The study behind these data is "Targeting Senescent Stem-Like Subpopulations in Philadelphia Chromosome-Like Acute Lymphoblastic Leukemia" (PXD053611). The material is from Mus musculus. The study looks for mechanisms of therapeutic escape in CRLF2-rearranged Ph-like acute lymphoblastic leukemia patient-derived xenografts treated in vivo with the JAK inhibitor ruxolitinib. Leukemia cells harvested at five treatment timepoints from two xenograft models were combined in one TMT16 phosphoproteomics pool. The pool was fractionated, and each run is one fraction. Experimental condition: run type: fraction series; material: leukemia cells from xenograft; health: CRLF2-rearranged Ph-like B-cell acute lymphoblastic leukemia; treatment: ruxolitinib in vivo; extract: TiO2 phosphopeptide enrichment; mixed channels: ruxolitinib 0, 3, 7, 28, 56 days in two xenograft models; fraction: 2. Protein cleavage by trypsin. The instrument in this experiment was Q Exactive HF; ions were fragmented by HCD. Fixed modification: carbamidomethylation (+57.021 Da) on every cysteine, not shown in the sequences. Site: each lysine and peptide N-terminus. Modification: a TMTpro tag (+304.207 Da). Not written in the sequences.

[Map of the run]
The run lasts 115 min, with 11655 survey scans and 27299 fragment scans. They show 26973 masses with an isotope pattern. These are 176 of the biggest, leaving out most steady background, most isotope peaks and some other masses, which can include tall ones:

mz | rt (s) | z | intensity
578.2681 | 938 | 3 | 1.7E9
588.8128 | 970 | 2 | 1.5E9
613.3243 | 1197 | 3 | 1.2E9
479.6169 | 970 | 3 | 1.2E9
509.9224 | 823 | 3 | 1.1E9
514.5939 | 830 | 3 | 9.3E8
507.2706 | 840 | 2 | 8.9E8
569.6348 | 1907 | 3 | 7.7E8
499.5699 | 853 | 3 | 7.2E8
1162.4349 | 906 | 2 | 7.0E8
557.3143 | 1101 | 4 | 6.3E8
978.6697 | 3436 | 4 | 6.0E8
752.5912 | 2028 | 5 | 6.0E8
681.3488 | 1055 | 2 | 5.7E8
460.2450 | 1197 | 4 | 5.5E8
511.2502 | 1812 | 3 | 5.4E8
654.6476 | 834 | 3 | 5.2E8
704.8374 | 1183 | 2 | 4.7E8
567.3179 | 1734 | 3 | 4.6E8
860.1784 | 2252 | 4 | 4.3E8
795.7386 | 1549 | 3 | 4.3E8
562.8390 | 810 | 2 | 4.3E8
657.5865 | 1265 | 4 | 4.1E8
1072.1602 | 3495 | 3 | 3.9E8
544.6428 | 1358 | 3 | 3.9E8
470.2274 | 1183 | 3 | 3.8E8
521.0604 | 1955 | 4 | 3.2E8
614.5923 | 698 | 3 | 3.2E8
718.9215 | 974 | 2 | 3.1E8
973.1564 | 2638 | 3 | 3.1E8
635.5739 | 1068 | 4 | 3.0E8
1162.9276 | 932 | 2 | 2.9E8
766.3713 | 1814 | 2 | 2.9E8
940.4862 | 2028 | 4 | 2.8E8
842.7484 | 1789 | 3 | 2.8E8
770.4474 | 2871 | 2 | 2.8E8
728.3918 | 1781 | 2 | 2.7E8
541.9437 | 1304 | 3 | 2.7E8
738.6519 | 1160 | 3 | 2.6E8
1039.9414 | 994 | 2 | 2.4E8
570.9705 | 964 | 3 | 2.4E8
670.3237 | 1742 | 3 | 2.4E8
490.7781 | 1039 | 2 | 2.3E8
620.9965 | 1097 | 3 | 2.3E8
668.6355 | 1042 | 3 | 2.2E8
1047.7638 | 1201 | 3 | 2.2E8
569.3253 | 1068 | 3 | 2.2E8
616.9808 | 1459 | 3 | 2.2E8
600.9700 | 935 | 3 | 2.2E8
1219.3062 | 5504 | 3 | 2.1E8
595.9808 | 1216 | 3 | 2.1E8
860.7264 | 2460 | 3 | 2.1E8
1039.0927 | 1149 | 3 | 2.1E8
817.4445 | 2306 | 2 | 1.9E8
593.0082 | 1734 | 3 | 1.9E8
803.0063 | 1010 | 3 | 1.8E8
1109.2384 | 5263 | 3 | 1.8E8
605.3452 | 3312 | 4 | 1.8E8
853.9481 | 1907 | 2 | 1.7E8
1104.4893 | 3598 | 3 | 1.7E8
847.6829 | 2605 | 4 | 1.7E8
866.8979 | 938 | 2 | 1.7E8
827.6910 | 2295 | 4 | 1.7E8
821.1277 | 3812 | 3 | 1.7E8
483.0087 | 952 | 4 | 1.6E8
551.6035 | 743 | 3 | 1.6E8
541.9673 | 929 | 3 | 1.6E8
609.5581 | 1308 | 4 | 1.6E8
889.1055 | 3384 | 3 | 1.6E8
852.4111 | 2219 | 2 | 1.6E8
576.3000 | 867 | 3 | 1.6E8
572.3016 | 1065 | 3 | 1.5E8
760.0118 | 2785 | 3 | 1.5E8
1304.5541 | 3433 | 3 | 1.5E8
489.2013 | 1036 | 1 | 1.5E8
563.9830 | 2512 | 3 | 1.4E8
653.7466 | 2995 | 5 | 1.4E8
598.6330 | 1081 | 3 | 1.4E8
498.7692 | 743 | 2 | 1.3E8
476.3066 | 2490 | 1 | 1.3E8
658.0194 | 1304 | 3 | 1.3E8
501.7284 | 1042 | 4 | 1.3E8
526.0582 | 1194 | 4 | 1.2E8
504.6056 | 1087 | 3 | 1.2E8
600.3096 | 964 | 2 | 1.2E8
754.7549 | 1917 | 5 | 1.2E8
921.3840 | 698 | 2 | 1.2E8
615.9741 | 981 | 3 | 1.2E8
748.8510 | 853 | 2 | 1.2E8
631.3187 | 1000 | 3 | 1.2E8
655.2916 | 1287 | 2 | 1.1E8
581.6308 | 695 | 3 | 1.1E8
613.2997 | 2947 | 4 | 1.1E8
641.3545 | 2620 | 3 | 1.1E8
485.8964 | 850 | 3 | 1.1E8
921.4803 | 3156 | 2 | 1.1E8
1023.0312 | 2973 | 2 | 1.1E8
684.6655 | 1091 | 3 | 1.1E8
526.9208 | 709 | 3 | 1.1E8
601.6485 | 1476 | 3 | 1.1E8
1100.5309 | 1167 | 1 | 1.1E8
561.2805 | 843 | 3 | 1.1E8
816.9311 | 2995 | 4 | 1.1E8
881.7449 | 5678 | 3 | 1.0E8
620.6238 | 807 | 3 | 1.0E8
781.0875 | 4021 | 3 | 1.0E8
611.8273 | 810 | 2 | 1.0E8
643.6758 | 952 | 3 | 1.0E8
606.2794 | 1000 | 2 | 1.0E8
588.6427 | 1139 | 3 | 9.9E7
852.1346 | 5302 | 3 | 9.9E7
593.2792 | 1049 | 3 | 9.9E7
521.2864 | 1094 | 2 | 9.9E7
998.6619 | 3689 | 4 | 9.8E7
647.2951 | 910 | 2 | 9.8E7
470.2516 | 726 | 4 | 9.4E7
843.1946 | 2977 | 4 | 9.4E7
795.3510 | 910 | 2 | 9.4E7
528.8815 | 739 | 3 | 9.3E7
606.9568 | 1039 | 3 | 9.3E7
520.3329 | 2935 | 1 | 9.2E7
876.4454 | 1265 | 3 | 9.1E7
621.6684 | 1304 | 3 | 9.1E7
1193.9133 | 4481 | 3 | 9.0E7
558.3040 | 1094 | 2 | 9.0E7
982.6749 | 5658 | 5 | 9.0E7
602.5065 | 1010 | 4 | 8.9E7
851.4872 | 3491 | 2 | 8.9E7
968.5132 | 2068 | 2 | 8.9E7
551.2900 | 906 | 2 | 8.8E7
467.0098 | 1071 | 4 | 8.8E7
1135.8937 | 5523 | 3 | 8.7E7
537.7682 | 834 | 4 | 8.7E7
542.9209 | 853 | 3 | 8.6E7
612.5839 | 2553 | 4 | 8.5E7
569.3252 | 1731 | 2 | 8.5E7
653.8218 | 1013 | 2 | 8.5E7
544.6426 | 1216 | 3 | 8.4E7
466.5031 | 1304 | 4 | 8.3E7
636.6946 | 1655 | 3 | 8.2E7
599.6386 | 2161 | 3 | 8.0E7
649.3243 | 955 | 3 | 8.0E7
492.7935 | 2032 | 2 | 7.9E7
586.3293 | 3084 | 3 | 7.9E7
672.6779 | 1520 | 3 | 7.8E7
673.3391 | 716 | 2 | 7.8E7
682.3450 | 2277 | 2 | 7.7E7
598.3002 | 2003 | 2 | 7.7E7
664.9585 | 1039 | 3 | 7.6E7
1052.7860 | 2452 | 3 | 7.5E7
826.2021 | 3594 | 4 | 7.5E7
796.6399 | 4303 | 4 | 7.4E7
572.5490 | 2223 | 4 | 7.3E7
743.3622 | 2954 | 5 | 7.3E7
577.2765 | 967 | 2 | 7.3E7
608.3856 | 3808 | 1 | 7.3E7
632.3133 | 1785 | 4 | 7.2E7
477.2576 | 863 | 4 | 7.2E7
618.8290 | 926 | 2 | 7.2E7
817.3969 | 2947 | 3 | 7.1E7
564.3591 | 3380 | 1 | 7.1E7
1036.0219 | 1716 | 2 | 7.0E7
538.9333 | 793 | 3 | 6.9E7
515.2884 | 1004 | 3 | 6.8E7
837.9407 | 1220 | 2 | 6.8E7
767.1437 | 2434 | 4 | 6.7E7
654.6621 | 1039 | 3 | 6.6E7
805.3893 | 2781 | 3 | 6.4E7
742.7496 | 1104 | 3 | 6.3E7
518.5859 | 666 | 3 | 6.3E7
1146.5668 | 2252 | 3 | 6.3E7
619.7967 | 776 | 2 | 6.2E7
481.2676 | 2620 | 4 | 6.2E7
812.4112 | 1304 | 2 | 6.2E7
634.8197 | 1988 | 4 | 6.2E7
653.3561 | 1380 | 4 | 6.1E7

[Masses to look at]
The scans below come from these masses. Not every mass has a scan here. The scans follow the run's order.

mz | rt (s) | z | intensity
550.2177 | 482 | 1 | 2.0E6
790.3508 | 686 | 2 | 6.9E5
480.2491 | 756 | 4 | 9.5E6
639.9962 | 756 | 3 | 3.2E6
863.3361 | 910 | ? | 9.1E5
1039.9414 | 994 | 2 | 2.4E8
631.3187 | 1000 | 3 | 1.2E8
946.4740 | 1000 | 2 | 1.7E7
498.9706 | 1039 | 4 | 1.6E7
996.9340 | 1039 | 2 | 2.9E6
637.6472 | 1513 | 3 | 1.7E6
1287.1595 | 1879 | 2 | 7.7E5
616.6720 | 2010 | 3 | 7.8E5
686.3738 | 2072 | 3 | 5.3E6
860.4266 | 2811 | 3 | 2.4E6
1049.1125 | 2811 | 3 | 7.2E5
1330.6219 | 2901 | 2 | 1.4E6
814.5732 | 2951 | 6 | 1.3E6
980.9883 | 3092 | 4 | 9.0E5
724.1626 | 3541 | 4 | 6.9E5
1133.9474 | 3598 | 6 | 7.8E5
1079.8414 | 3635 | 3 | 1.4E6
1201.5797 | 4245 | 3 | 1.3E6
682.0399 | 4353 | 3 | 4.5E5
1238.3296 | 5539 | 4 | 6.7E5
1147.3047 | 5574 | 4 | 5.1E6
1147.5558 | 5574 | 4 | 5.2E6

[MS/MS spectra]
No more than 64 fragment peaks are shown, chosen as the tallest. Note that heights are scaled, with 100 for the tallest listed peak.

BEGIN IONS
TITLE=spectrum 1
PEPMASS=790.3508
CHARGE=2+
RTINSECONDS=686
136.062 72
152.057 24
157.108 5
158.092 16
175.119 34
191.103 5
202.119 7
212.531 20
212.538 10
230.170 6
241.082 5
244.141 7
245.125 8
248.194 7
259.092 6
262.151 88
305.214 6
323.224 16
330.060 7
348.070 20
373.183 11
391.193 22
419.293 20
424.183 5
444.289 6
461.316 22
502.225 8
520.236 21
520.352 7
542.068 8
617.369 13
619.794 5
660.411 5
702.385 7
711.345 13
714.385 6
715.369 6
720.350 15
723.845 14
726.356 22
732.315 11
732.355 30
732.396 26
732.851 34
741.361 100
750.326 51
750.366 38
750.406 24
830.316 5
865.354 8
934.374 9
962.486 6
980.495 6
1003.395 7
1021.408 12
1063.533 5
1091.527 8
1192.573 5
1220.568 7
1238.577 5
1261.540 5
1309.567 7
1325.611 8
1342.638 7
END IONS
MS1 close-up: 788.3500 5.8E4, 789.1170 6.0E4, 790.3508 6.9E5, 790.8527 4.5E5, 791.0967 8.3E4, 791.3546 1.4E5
Potential peptides:
- RSS(ph)DTEEESR [0.90]
- RS(ph)SDTEEESR [0.10]
Fragment assignments under the best match: p-H3PO4^2 at 741.361, y2 at 262.151, y6 at 750.326, y1 at 175.119, b4-H3PO4 at 732.396, b1 at 461.316, y3 at 391.193, y4 at 520.236, y1-NH3 at 158.092, b3-H3PO4 at 617.369, y9-H3PO4 at 1021.408, y3-H2O at 373.183, y6-H2O at 732.315, y8-H3PO4 at 934.374, y7 at 865.354, y2-NH3 at 245.125, y4-H2O at 502.225, b7-H3PO4 at 1091.527, b8-H3PO4 at 1220.568, y2-H2O at 244.141, a2 at 520.352, b6-H3PO4 at 962.486, int(EE) at 259.092, intact tag at 305.214, int(EE-H2O) at 241.082, y1-H2O at 157.108

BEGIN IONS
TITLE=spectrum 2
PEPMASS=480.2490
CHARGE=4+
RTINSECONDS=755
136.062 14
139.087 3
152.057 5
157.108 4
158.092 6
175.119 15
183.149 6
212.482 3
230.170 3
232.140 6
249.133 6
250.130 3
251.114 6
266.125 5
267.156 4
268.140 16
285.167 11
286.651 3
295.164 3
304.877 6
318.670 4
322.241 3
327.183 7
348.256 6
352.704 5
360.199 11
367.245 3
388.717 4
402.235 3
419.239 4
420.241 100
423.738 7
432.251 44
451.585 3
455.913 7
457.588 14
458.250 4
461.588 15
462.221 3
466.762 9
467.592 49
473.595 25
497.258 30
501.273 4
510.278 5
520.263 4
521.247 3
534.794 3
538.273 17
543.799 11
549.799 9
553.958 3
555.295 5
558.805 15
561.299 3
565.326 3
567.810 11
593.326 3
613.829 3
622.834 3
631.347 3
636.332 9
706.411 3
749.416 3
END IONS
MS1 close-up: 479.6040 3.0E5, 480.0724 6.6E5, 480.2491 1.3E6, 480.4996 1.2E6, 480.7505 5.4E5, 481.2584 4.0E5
Potential peptides:
- DQRPSS(ph)PIRHQGR [0.95]
Fragment assignments: b1 at 420.241, y7^2 at 432.251, y4 at 497.258, y10-H3PO4^2 at 558.805, y1 at 175.119, y3 at 360.199, int(QR) at 285.167, y5-NH3 at 636.332, y8-H3PO4^2 at 466.762, y7-NH3^2 at 423.738, y5^2 at 327.183, y4^2 at 249.133, y2 at 232.140, y1-NH3 at 158.092, b3^2 at 352.704, int(HQ) at 266.125, y9-H3PO4^2 at 510.278, b10^3 at 520.263, y5-NH3^2 at 318.670, y1-H2O at 157.108, y6-NH3 at 749.416, int(PIR) at 367.245

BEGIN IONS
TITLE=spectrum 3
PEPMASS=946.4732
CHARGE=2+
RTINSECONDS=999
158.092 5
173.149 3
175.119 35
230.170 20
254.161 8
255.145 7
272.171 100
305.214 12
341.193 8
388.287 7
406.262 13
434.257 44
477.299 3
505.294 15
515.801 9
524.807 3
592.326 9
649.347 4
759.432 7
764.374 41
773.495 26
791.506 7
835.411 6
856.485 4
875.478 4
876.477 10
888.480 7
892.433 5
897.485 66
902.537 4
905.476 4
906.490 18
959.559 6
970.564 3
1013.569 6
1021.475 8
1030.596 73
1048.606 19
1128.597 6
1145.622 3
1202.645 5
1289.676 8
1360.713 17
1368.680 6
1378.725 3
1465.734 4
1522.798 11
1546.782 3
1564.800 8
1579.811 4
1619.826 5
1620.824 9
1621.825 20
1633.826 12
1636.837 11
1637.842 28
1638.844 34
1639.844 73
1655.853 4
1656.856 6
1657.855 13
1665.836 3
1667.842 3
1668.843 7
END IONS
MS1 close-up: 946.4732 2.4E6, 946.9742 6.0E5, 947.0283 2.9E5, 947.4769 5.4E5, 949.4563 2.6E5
Potential peptides:
- EASGDAGEKS(ph)PR [0.99]
Fragment assignments: y2 at 272.171, y7-H3PO4 at 1030.596, p-H3PO4^2 at 897.485, b1 at 434.257, b5 at 764.374, y1 at 175.119, y4-H3PO4 at 773.495, y11-H3PO4 at 1360.713, b2 at 505.294, a1 at 406.262, intact tag at 305.214, b10-H3PO4 at 1522.798, y7-H3PO4^2 at 515.801, b3 at 592.326, y10-H3PO4 at 1289.676, y3-H3PO4 at 341.193, b8 at 1021.475, y2-H2O at 254.161, y2-NH3 at 255.145, y6-H3PO4 at 959.559, b6 at 835.411, y1-NH3 at 158.092, y9-H3PO4 at 1202.645, b7 at 892.433, y5-H3PO4 at 902.537, b4 at 649.347, a2 at 477.299, y8-H3PO4 at 1145.622

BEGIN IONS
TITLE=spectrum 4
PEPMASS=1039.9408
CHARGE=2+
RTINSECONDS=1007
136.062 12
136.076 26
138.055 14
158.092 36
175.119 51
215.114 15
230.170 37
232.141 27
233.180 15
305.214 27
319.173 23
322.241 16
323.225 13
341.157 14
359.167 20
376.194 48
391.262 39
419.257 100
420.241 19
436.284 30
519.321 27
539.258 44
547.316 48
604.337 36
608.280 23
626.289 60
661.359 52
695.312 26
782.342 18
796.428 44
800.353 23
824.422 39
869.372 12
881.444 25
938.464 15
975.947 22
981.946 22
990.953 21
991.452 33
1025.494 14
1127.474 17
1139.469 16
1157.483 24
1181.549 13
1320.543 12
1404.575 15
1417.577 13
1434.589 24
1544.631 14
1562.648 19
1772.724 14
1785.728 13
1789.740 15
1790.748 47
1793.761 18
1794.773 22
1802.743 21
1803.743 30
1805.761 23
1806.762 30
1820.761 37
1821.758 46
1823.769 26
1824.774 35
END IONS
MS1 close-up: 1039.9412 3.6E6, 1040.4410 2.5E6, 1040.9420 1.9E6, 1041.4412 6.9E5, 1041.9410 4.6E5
Potential peptides:
- NQGGYGGSSSSS(ph)SYGSGR [0.50]
- NQGGYGGSSSSSS(ph)YGSGR [0.25]
- NQGGYGGSSS(ph)SSSYGSGR [0.20]
Fragment assignments under the best match: b1 at 419.257, y6 at 626.289, b4 at 661.359, y1 at 175.119, y4 at 376.194, b2 at 547.316, y5 at 539.258, a5 at 796.428, b5 at 824.422, a1 at 391.262, y1-NH3 at 158.092, b3 at 604.337, p-H3PO4^2 iso1 at 991.452, y2 at 232.141, a2 at 519.321, intact tag at 305.214, y7-H3PO4 at 695.312, Y immonium at 136.076, b6 at 881.444, y16-H3PO4 at 1434.589, y13-H3PO4 at 1157.483, y3 at 319.173, y6-H2O at 608.280, p-H3PO4^2 at 990.953, y4-NH3 at 359.167, y17-H3PO4 at 1562.648, y8-H3PO4 at 782.342, b7 at 938.464, y2-NH3 at 215.114, b8 at 1025.494, b10-H2O at 1181.549, y14-H3PO4 at 1320.543, y9-H3PO4 at 869.372

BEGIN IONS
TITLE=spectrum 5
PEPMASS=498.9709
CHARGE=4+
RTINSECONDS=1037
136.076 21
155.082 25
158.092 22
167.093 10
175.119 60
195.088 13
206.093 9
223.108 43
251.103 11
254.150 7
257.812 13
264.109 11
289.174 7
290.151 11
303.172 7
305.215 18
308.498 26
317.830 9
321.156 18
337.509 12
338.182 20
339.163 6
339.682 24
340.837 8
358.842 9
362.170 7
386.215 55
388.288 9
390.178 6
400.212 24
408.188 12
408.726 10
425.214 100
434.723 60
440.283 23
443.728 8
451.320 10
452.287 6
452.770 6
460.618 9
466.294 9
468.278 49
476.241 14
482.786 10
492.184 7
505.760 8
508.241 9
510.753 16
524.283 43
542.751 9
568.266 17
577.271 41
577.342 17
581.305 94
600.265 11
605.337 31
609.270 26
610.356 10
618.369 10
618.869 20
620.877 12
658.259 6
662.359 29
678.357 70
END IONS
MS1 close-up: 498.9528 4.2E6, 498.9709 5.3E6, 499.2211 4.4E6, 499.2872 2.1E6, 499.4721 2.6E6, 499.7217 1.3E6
Potential peptides:
- YHGHS(ph)M(ox)SDPGVSYR [0.80]
- YHGHSM(ox)S(ph)DPGVSYR [0.15]
Fragment assignments under the best match: y3 at 425.214, y5 at 581.305, y6 at 678.357, y1 at 175.119, b5-H3PO4^2 at 434.723, b1 at 468.278, int(SY-CO) at 223.108, y4 at 524.283, b2 at 605.337, b3 at 662.359, b8-H3PO4^2 at 609.270, int(PG) at 155.082, b4^2 at 400.212, y6^2 at 339.682, a1 at 440.283, y1-NH3 at 158.092, Y immonium at 136.076, y2 at 338.182, intact tag at 305.215, y2-NH3 at 321.156, a2 at 577.342, int(HG) at 195.088, y3-NH3 at 408.188, int(SY) at 251.103, int(HG-CO) at 167.093, b6-H3PO4^2 at 508.241, int(PGV) at 254.150, b2^2 at 303.172, b8^2 at 658.259

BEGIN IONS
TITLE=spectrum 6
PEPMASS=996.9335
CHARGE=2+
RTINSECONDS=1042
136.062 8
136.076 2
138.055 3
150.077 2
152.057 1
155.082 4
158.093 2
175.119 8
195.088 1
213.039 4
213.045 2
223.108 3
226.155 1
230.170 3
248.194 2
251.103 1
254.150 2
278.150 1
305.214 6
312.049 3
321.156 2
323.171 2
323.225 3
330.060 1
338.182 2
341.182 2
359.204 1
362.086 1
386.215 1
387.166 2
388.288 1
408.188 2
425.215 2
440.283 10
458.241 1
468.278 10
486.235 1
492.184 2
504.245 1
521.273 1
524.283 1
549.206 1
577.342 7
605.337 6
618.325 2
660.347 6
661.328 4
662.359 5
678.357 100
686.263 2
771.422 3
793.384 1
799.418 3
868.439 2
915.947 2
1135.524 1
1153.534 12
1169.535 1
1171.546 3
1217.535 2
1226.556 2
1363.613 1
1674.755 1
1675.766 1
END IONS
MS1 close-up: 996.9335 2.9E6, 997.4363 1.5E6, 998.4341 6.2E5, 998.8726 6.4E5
Potential peptides:
- YHGHS(ph)M(ox)SDPGVSYR [0.75]
- YHGHSM(ox)S(ph)DPGVSYR [0.25]
Fragment assignments under the best match: y6 at 678.357, a1 at 440.283, b1 at 468.278, y1 at 175.119, a2 at 577.342, y6-H2O at 660.347, b2 at 605.337, intact tag at 305.214, b3 at 662.359, int(PG) at 155.082, y6-NH3 at 661.328, b4 at 799.418, a4 at 771.422, int(SY-CO) at 223.108, y3 at 425.215, int(PGV) at 254.150, b8-H3PO4 at 1217.535, y2 at 338.182, y3-NH3 at 408.188, int(PGVS) at 341.182, Y immonium at 136.076, y1-NH3 at 158.093, y2-NH3 at 321.156, b5-H3PO4 at 868.439, int(PGVSY) at 504.245, int(HG) at 195.088, y4 at 524.283, int(SY) at 251.103, y7 at 793.384, int(GHS(ph)) at 362.086

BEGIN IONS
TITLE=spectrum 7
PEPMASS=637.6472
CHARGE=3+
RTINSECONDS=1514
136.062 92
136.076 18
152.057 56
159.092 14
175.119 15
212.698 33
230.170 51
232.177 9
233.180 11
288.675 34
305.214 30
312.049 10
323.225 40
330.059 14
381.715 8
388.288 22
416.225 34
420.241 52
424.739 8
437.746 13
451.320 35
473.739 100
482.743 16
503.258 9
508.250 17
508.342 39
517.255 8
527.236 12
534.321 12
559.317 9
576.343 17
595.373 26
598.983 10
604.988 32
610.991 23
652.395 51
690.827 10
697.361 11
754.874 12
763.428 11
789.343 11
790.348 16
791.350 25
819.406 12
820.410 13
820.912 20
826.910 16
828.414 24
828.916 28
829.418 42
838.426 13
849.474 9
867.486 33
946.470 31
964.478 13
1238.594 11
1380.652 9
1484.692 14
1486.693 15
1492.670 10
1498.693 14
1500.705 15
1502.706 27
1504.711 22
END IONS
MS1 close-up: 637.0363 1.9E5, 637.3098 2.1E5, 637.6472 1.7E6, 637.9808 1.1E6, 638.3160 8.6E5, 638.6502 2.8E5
Potential peptides:
- DRWS(ph)DSQGSGK [0.95]
Fragment assignments: b5-H3PO4^2 at 473.739, b1 at 420.241, y4 at 652.395, y2 at 508.342, y1 at 451.320, b4-H3PO4^2 at 416.225, b2^2 at 288.675, y6 at 867.486, p-H3PO4^3 at 604.988, b5-H3PO4 at 946.470, intact tag at 305.214, y3 at 595.373, b2 at 576.343, W immonium at 159.092, y5-NH3 at 763.428, y10-H3PO4^2 at 697.361, y6-H2O at 849.474, b2-NH3 at 559.317, b6-H3PO4^2 at 517.255, b3^2 at 381.715

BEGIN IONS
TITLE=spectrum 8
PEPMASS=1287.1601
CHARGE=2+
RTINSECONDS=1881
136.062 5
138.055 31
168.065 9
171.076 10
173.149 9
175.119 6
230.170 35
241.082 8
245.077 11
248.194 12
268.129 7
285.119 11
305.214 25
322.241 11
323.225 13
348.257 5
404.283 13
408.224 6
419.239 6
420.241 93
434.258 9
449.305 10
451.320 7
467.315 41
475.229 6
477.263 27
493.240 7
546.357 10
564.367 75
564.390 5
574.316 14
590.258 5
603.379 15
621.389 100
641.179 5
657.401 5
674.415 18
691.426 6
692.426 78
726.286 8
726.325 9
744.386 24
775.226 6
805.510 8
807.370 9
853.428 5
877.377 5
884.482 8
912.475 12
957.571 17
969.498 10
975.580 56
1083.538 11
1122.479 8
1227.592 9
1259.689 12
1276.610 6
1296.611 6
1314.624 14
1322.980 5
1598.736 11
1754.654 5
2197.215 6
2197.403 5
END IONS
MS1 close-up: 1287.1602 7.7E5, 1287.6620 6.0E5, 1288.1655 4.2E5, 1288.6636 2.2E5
Potential peptides:
- DGPP(ox)GPAGNSGSP(ox)GNP(ox)GIAGP(ox)K [0.75]
- something unlisted [0.25]
Fragment assignments: y3 at 621.389, b1 at 420.241, y4 at 692.426, y2 at 564.367, y7 at 975.580, b2 at 477.263, intact tag at 305.214, b5 at 744.386, y4-H2O at 674.415, y3-H2O at 603.379, b3 at 574.316, b12 at 1314.624, b7 at 912.475, y10 at 1259.689, int(P(ox)GN) at 285.119, b15 at 1598.736, b9 at 1083.538, b8 at 969.498, y2-H2O at 546.357, int(P(ox)G) at 171.076, b11 at 1227.592, y5 at 805.510, a7 at 884.482, int(PP(ox)GPAG) at 493.240, y1 at 451.320, int(GPP(ox)) at 268.129, b12-H2O at 1296.611

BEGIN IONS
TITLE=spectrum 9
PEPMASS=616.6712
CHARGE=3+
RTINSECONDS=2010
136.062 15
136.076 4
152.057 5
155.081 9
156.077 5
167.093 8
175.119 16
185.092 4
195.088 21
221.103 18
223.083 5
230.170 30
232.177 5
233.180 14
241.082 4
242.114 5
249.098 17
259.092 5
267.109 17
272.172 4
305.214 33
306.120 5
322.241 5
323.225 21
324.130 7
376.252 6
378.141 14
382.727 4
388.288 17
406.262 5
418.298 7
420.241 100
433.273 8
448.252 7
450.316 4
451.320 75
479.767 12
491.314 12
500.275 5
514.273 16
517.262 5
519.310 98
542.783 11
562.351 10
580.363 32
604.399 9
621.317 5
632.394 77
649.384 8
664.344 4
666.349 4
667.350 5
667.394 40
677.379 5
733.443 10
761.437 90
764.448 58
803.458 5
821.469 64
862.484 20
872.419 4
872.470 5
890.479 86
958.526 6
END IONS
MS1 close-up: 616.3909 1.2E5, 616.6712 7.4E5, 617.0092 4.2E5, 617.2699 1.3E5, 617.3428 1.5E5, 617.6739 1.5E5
Potential peptides:
- DVIEEHGPSEK [0.99]
Fragment assignments: b1 at 420.241, b2 at 519.310, b4 at 761.437, b5 at 890.479, b3 at 632.394, y1 at 451.320, y5 at 821.469, y4 at 764.448, y3 at 667.394, intact tag at 305.214, y2 at 580.363, int(HG) at 195.088, a5 at 862.484, int(EH) at 267.109, int(EH-H2O) at 249.098, b6^2 at 514.273, a2 at 491.314, y6^2 at 479.767, b7^2 at 542.783, y2-H2O at 562.351, a4 at 733.443, a3 at 604.399, int(GP) at 155.081, y3-H2O at 649.384, int(HG-CO) at 167.093, int(EHG) at 324.130, y6 at 958.526, b5-H2O at 872.470, int(EE) at 259.092, y5-H2O at 803.458, int(EHG-H2O) at 306.120, int(GPS) at 242.114, y4^2 at 382.727, int(EE-H2O) at 241.082, int(PS) at 185.092

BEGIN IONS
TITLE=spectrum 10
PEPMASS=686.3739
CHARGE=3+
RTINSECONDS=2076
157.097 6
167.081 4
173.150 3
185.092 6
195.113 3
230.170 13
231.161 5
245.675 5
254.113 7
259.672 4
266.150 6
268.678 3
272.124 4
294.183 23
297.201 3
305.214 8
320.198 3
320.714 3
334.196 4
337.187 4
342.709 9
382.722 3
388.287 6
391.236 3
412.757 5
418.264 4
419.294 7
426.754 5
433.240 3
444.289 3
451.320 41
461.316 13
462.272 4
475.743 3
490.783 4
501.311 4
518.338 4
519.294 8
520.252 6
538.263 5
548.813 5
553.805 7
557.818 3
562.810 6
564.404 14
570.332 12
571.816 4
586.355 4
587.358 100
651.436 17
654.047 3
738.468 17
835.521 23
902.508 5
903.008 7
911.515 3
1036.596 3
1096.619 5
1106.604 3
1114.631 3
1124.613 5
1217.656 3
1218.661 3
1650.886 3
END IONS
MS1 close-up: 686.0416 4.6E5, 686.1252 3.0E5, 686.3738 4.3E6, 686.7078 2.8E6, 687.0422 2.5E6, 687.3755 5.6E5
Potential peptides:
- RGS(ph)PPAAGGSPSSLK [0.99]
Fragment assignments: b3-H3PO4 at 587.358, y1 at 451.320, b3-H3PO4^2 at 294.183, y5 at 835.521, y3 at 651.436, y4 at 738.468, y2 at 564.404, b1 at 461.316, b4-H3PO4^2 at 342.709, b9-H3PO4^2 at 519.294, intact tag at 305.214, int(SPS-H2O) at 254.113, int(SP-CO) at 157.097, b10-H3PO4^2 at 562.810, int(PPA) at 266.150, int(SP) at 185.092, b1^2 at 231.161, b10-H3PO4 at 1124.613, b6-H3PO4^2 at 426.754, int(PPAA) at 337.187, b8-H3PO4^2 at 490.783, int(SP-H2O) at 167.081, b2^2 at 259.672, b2-NH3 at 501.311, int(SPS) at 272.124, b2 at 518.338, b7-H3PO4^2 at 462.272, y5^2 at 418.264, b6^2 at 475.743, y8 at 1036.596, int(PP) at 195.113, b5-H3PO4^2 at 391.236

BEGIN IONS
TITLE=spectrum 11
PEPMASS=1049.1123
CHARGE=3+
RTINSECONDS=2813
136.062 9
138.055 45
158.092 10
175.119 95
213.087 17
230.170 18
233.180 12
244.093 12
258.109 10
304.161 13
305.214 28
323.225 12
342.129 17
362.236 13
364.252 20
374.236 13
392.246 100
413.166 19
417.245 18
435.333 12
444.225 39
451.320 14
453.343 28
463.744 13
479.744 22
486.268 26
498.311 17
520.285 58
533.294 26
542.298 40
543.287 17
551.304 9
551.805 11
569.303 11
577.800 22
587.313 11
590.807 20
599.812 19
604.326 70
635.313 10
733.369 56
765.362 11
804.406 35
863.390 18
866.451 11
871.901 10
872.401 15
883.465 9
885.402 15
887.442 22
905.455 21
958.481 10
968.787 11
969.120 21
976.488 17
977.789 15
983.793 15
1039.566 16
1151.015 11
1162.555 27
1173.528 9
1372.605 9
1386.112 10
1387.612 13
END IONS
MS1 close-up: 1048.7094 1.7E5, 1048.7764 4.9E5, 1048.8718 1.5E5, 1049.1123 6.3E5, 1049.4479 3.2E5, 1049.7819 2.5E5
Potential peptides: unidentified

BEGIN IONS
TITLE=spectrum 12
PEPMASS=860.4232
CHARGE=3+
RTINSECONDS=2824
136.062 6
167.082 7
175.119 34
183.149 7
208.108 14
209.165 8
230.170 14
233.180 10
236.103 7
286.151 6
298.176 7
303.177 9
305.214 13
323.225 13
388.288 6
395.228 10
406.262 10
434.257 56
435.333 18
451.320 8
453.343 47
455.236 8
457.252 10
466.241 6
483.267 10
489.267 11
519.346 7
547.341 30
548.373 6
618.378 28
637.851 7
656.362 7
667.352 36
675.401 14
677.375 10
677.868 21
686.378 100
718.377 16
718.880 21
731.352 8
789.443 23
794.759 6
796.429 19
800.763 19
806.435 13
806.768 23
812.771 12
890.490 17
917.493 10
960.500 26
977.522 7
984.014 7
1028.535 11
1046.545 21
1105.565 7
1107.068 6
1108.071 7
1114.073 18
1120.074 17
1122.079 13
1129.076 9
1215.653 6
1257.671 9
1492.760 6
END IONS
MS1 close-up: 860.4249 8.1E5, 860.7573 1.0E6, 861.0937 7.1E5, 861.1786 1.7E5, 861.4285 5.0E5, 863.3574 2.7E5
Potential peptides:
- ELAGNTSS(ph)PPLSPGRPSPM(ox)QR [0.95]
Fragment assignments: y13-CH4SO^2 at 686.378, b1 at 434.257, y6-CH4SO at 667.352, y1 at 175.119, b2 at 547.341, b3 at 618.378, b7-NH3 at 960.500, b5 at 789.443, y13^2 iso1 at 718.880, b8-H3PO4 at 1046.545, b6 at 890.490, y13^2 at 718.377, b4 at 675.401, intact tag at 305.214, y4-CH4SO at 483.267, a1 at 406.262, int(PPLS) at 395.228, y2 at 303.177, y6 at 731.352, int(PLS) at 298.176, a2 at 519.346, b7 at 977.522, y2-NH3 at 286.151

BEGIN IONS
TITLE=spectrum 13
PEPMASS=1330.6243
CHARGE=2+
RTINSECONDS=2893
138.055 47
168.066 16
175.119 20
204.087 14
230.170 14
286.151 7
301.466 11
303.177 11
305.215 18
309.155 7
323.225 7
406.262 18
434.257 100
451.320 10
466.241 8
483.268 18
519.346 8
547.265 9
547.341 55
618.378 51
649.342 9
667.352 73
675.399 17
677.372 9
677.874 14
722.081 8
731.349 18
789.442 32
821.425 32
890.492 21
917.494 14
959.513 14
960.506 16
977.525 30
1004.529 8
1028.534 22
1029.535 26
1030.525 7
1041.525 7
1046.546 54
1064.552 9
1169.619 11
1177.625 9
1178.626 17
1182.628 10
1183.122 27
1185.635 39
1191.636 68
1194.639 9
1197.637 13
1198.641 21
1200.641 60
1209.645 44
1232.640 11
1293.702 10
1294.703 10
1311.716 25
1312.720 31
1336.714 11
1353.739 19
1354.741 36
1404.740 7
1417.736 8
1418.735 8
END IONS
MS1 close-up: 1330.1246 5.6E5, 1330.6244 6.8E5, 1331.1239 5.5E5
Potential peptides:
- ELAGNTSS(ph)PPLS(ph)PGRPSPM(ox)QR picked at isotope +1 [0.80]
- ELAGNTSS(ph)PPLS(ph)PGRPSP(ox)MQR picked at isotope +1 [0.10]
Fragment assignments under the best match: b1 at 434.257, y6-CH4SO at 667.352, b2 at 547.341, b8-H3PO4 at 1046.546, b3 at 618.378, b11-H3PO4 iso1 at 1354.741, b5 at 789.442, b7 at 977.525, b6 at 890.492, y1 at 175.119, b11-H3PO4 at 1353.739, a1 at 406.262, intact tag at 305.215, y6 at 731.349, y4-CH4SO at 483.268, b4 at 675.399, b7-H2O at 959.513, y2 at 303.177, y4 at 547.265, a2 at 519.346, y13-H3PO4 iso1 at 1418.735, y13-H3PO4 at 1417.736, y2-NH3 at 286.151, y9 at 1041.525

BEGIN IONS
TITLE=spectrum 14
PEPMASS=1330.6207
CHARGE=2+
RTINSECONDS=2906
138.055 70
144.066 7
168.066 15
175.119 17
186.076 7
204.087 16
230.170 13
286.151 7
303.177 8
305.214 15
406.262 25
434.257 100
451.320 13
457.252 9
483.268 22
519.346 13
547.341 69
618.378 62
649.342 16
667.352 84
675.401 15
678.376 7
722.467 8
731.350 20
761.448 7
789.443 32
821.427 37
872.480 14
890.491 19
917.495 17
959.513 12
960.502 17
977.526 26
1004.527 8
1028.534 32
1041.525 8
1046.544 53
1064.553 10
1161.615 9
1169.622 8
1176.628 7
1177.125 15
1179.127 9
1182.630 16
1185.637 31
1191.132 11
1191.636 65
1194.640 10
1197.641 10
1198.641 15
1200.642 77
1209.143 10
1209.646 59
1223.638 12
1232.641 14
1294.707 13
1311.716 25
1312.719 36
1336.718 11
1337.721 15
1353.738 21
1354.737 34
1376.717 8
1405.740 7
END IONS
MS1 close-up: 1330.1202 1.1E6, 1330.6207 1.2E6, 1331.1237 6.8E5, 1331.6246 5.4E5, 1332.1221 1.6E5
Potential peptides:
- ELAGNTSS(ph)PPLS(ph)PGRPSPM(ox)QR picked at isotope +1 [0.65]
- ELAGNTSSPPLS(ph)P(ox)GRPS(ph)PMQR picked at isotope +1 [0.15]
- ELAGNTSSPPLS(ph)PGRPS(ph)PM(ox)QR picked at isotope +1 [0.10]
Fragment assignments under the best match: b1 at 434.257, y6-CH4SO at 667.352, b2 at 547.341, b3 at 618.378, b8-H3PO4 at 1046.544, b11-H3PO4 iso1 at 1354.737, b5 at 789.443, b7 at 977.526, a1 at 406.262, y4-CH4SO at 483.268, b11-H3PO4 at 1353.738, y6 at 731.350, b6 at 890.491, b7-NH3 at 960.502, y1 at 175.119, intact tag at 305.214, b4 at 675.401, b6-H2O at 872.480, a2 at 519.346, b7-H2O at 959.513, y11-H3PO4 at 1223.638, y2 at 303.177, y9 at 1041.525, a5 at 761.448, y2-NH3 at 286.151

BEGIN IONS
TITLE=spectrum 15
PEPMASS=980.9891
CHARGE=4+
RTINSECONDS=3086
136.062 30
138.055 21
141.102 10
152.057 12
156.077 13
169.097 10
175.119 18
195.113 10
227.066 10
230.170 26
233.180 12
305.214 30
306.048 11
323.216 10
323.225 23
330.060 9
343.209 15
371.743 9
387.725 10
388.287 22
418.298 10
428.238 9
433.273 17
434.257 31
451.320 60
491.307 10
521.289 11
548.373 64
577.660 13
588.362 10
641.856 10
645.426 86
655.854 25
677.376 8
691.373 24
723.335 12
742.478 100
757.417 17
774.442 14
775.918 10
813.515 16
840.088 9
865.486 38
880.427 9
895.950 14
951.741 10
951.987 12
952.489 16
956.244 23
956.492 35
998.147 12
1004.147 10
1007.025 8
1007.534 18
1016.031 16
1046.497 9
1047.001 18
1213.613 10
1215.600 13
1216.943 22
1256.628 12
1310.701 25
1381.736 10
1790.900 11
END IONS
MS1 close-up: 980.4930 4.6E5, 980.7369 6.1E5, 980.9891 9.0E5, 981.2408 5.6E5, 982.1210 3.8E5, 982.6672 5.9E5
Potential peptides:
- ESPRPPAAAEAPAGS(ph)DGEDGGRRDFVEAPPPK picked at isotope +2 [0.90]
Fragment assignments: y4 at 742.478, y3 at 645.426, y2 at 548.373, y1 at 451.320, y13^2 at 865.486, b1 at 434.257, intact tag at 305.214, b10 at 1310.701, b10^2 at 655.854, b11^2 at 691.373, y16-H2O^2 iso1 at 1007.534, b19-H3PO4^2 iso1 at 1047.001, b4-NH3 at 757.417, y5 at 813.515, y16^2 at 1016.031, b4 at 774.442, b16-H3PO4^2 at 895.950, b2 at 521.289, b16-H3PO4 at 1790.900, y3^2 at 323.216, int(PA-CO) at 141.102, b4^2 at 387.725, b11 at 1381.736, int(PA) at 169.097, int(PP) at 195.113, b19-H3PO4^2 at 1046.497, y4^2 at 371.743, int(RRD) at 428.238, y16-H2O^2 at 1007.025

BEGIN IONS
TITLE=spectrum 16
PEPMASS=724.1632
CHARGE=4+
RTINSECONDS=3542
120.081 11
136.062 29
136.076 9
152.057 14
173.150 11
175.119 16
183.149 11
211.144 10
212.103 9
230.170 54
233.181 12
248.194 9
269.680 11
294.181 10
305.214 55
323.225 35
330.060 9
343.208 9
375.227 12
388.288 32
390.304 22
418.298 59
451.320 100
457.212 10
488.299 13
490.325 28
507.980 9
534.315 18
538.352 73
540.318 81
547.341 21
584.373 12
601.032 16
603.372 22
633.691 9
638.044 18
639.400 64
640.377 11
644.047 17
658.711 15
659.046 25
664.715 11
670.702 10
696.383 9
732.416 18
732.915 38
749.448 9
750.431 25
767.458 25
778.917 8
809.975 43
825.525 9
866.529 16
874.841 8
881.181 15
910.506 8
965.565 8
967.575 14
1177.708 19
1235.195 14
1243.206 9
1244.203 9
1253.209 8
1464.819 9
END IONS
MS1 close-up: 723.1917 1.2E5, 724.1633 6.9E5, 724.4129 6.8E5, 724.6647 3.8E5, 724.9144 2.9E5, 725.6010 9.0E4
Potential peptides:
- LEKPETRSS(ph)PITVQTSK [0.80]
- LEKPETRS(ph)SPITVQTSK [0.15]
- LEKPET(ph)RSSPITVQTSK [0.05]
Fragment assignments under the best match: y1 at 451.320, y2 at 538.352, y3 at 639.400, b1 at 418.298, intact tag at 305.214, b9-H3PO4^2 at 809.975, b3^2 at 490.325, y4-NH3 at 750.431, y4 at 767.458, a1 at 390.304, b5^2 at 603.372, b2 at 547.341, y8 at 1177.708, y5 at 866.529, y6 at 967.575, b7^3 at 488.299, y4-H2O^2 at 375.227, int(PI-CO) at 183.149, y2^2 at 269.680, int(PI) at 211.144, y4-H2O at 749.448, b12-H3PO4^2 at 965.565

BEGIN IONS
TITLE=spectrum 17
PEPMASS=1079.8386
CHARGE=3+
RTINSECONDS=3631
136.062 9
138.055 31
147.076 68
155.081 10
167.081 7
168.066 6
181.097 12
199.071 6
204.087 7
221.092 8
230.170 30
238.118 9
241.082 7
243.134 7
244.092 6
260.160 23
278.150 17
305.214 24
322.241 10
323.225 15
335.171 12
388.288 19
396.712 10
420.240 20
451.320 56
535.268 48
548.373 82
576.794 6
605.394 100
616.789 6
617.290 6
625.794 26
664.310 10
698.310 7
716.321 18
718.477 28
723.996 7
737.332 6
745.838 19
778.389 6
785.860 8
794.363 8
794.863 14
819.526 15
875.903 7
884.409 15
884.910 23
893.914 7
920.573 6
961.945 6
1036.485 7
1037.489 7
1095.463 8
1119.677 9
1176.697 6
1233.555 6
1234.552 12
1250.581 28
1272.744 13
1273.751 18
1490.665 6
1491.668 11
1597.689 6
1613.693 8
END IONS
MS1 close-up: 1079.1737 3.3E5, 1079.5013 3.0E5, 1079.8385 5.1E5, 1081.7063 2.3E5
Potential peptides:
- DDERSEVDGGS(ph)GPPT(ph)PGPTTTLGPK picked at isotope +2 [0.98]
Fragment assignments: y3 at 605.394, y2 at 548.373, y1 at 451.320, b2 at 535.268, b8 at 1250.581, y4 at 718.477, b8^2 at 625.794, intact tag at 305.214, b1 at 420.240, b12-H3PO4^2 at 745.838, y10 iso1 at 1273.751, y5 at 819.526, b13-H3PO4^2 iso1 at 794.863, y10 at 1272.744, b8-NH3 iso1 at 1234.552, b12-H3PO4 iso1 at 1491.668, int(GP) at 155.081, b3 at 664.310, b13-H3PO4^2 at 794.363, b6 iso1 at 1037.489, b6 at 1036.485, b8-H2O^2 iso1 at 617.290, b8-H2O^2 at 616.789, y6 at 920.573, b8-NH3 at 1233.555, b12-H3PO4 at 1490.665

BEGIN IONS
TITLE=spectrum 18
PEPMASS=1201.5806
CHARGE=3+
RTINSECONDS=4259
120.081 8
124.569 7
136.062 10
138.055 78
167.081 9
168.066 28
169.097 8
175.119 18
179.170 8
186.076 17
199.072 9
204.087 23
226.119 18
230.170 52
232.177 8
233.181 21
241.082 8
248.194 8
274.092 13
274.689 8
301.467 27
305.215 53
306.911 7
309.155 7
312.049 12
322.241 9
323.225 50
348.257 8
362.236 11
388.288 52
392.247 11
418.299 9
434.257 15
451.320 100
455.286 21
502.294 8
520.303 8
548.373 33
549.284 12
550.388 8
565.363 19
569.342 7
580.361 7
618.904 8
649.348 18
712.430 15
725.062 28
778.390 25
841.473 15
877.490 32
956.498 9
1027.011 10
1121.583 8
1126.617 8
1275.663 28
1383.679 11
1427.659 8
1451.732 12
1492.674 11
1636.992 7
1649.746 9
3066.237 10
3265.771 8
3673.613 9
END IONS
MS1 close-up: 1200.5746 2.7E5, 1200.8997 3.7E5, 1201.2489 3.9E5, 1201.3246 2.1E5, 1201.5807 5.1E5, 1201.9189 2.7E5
Potential peptides:
- SQEEPKDTFEHDPS(ph)ESIDEFNK picked at isotope +2 [0.35]
- SQEEPKDTFEHDPSES(ph)IDEFNK picked at isotope +2 [0.35]
- SQEEPKDT(ph)FEHDPSESIDEFNK picked at isotope +2 [0.20]
Fragment assignments under the best match: y1 at 451.320, intact tag at 305.215, b4 at 778.390, y2 at 565.363, b3 at 649.348, y4 at 841.473, y3 at 712.430, y10-H3PO4 at 1451.732, b1 at 392.247, y5 at 956.498, F immonium at 120.081, b2 at 520.303, b2-H2O at 502.294

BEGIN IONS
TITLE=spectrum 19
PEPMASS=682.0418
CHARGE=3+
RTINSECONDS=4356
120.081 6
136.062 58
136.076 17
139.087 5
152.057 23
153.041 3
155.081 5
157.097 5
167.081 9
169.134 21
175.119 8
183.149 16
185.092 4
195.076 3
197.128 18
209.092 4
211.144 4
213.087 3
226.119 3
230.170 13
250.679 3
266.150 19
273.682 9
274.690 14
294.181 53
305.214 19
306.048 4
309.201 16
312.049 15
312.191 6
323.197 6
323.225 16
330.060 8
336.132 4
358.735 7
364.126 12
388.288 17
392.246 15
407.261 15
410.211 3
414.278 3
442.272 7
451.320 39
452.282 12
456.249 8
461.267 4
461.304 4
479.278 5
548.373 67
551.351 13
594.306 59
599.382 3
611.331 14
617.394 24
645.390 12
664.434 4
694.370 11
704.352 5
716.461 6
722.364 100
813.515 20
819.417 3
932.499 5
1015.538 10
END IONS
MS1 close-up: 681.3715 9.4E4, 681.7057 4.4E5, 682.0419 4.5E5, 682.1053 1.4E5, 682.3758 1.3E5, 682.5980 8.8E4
Potential peptides:
- VKS(ph)EPVS(ph)PK picked at isotope +1 [0.99]
Fragment assignments: y2 at 548.373, y1 at 451.320, y3-H3PO4 at 617.394, y5-H3PO4 at 813.515, intact tag at 305.214, y3-H3PO4^2 at 309.201, y5-H3PO4^2 at 407.261, y2^2 at 274.690, int(PVS(ph)) at 364.126, y5^2 at 456.249, y4-H3PO4^2 at 358.735, y4-H3PO4 at 716.461

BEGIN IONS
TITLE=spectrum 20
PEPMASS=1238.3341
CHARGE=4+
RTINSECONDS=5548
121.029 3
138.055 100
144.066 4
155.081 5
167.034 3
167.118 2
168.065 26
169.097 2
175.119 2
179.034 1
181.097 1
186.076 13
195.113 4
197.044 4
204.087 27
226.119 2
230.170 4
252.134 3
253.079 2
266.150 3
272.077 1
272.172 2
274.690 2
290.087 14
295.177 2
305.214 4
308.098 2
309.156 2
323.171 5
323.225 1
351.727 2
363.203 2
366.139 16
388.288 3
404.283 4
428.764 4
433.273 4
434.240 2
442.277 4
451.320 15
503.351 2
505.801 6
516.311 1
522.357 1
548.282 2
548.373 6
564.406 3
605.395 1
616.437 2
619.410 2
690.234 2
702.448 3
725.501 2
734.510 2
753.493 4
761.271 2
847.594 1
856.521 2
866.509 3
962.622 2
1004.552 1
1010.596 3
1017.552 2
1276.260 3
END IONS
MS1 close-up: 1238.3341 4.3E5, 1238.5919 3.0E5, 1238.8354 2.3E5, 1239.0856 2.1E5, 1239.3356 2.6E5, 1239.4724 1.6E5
Potential peptides: none found

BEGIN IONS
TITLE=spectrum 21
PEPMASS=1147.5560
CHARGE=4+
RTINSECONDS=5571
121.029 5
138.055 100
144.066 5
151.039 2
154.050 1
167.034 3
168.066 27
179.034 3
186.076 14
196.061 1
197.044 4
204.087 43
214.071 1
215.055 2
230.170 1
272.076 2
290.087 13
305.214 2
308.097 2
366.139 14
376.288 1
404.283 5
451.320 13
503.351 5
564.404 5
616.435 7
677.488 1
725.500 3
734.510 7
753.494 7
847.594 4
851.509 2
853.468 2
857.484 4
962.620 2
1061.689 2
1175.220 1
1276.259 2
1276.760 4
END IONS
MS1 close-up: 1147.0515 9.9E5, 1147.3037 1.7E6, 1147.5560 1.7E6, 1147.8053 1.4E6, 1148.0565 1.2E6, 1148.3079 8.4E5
Potential peptides: no reliable match

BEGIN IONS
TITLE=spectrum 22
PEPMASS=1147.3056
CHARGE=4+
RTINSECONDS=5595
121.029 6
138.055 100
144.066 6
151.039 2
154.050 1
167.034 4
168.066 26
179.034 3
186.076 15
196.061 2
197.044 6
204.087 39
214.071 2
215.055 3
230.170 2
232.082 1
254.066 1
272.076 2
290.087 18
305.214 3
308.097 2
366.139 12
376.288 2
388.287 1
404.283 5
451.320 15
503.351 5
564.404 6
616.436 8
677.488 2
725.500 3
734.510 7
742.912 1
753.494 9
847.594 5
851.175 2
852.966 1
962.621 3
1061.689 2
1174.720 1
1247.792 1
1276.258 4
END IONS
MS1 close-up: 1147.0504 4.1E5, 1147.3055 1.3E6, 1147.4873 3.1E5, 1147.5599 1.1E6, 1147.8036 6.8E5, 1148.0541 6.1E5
Potential peptides:
- VVLHPN(HexNAc4Hex5NeuGc2)HSVVDIGLIK picked at isotope +1 [0.90]
Fragment assignments: HexNAc fragment oxonium at 138.055, HexNAc oxonium at 204.087, HexNAc-2H2O oxonium at 168.066, NeuGc-H2O oxonium at 290.087, HexNAc-H2O oxonium at 186.076, y1 at 451.320, HexHexNAc oxonium at 366.139, b4 at 753.494, b3 at 616.436, y4 at 734.510, HexNAc fragment oxonium at 144.066, y2 at 564.404, b1 at 404.283, y5 at 847.594, b2 at 503.351, Y1^2 at 1276.258, a4 at 725.500, y6 at 962.621, intact tag at 305.214, y7 at 1061.689, NeuGc oxonium at 308.097, Y1^3 at 851.175, y3 at 677.488, a1 at 376.288, Y0^2 at 1174.720, y9 at 1247.792, b11-NH3^2 at 742.912

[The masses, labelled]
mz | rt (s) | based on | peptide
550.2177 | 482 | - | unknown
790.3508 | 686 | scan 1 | RSS(ph)DTEEESR (site uncertain)
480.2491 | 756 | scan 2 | DQRPSS(ph)PIRHQGR
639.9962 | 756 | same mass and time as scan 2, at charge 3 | DQRPSS(ph)PIRHQGR
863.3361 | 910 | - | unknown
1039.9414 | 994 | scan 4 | NQGGYGGSSSSS(ph)SYGSGR (site uncertain)
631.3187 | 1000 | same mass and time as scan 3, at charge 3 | EASGDAGEKS(ph)PR
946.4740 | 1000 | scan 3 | EASGDAGEKS(ph)PR
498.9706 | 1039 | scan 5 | YHGHS(ph)M(ox)SDPGVSYR (site uncertain)
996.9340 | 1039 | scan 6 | YHGHS(ph)M(ox)SDPGVSYR (site uncertain)
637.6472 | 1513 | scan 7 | DRWS(ph)DSQGSGK
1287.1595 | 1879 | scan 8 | DGPP(ox)GPAGNSGSP(ox)GNP(ox)GIAGP(ox)K (uncertain)
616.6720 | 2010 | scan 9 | DVIEEHGPSEK
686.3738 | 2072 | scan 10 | RGS(ph)PPAAGGSPSSLK
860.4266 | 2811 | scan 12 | ELAGNTSS(ph)PPLSPGRPSPM(ox)QR
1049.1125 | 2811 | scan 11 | unknown
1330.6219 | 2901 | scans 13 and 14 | ELAGNTSS(ph)PPLS(ph)PGRPSPM(ox)QR picked at isotope +1 (site uncertain)
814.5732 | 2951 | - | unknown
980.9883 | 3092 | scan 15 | ESPRPPAAAEAPAGS(ph)DGEDGGRRDFVEAPPPK picked at isotope +2
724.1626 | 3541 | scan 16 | LEKPETRSS(ph)PITVQTSK (site uncertain)
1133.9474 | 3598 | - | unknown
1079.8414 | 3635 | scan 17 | DDERSEVDGGS(ph)GPPT(ph)PGPTTTLGPK picked at isotope +2
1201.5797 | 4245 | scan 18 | SQEEPKDTFEHDPS(ph)ESIDEFNK picked at isotope +2 (site uncertain)
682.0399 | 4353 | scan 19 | VKS(ph)EPVS(ph)PK picked at isotope +1
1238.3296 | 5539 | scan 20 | unknown
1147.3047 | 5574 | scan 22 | VVLHPN(HexNAc4Hex5NeuGc2)HSVVDIGLIK picked at isotope +1
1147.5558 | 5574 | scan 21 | unknown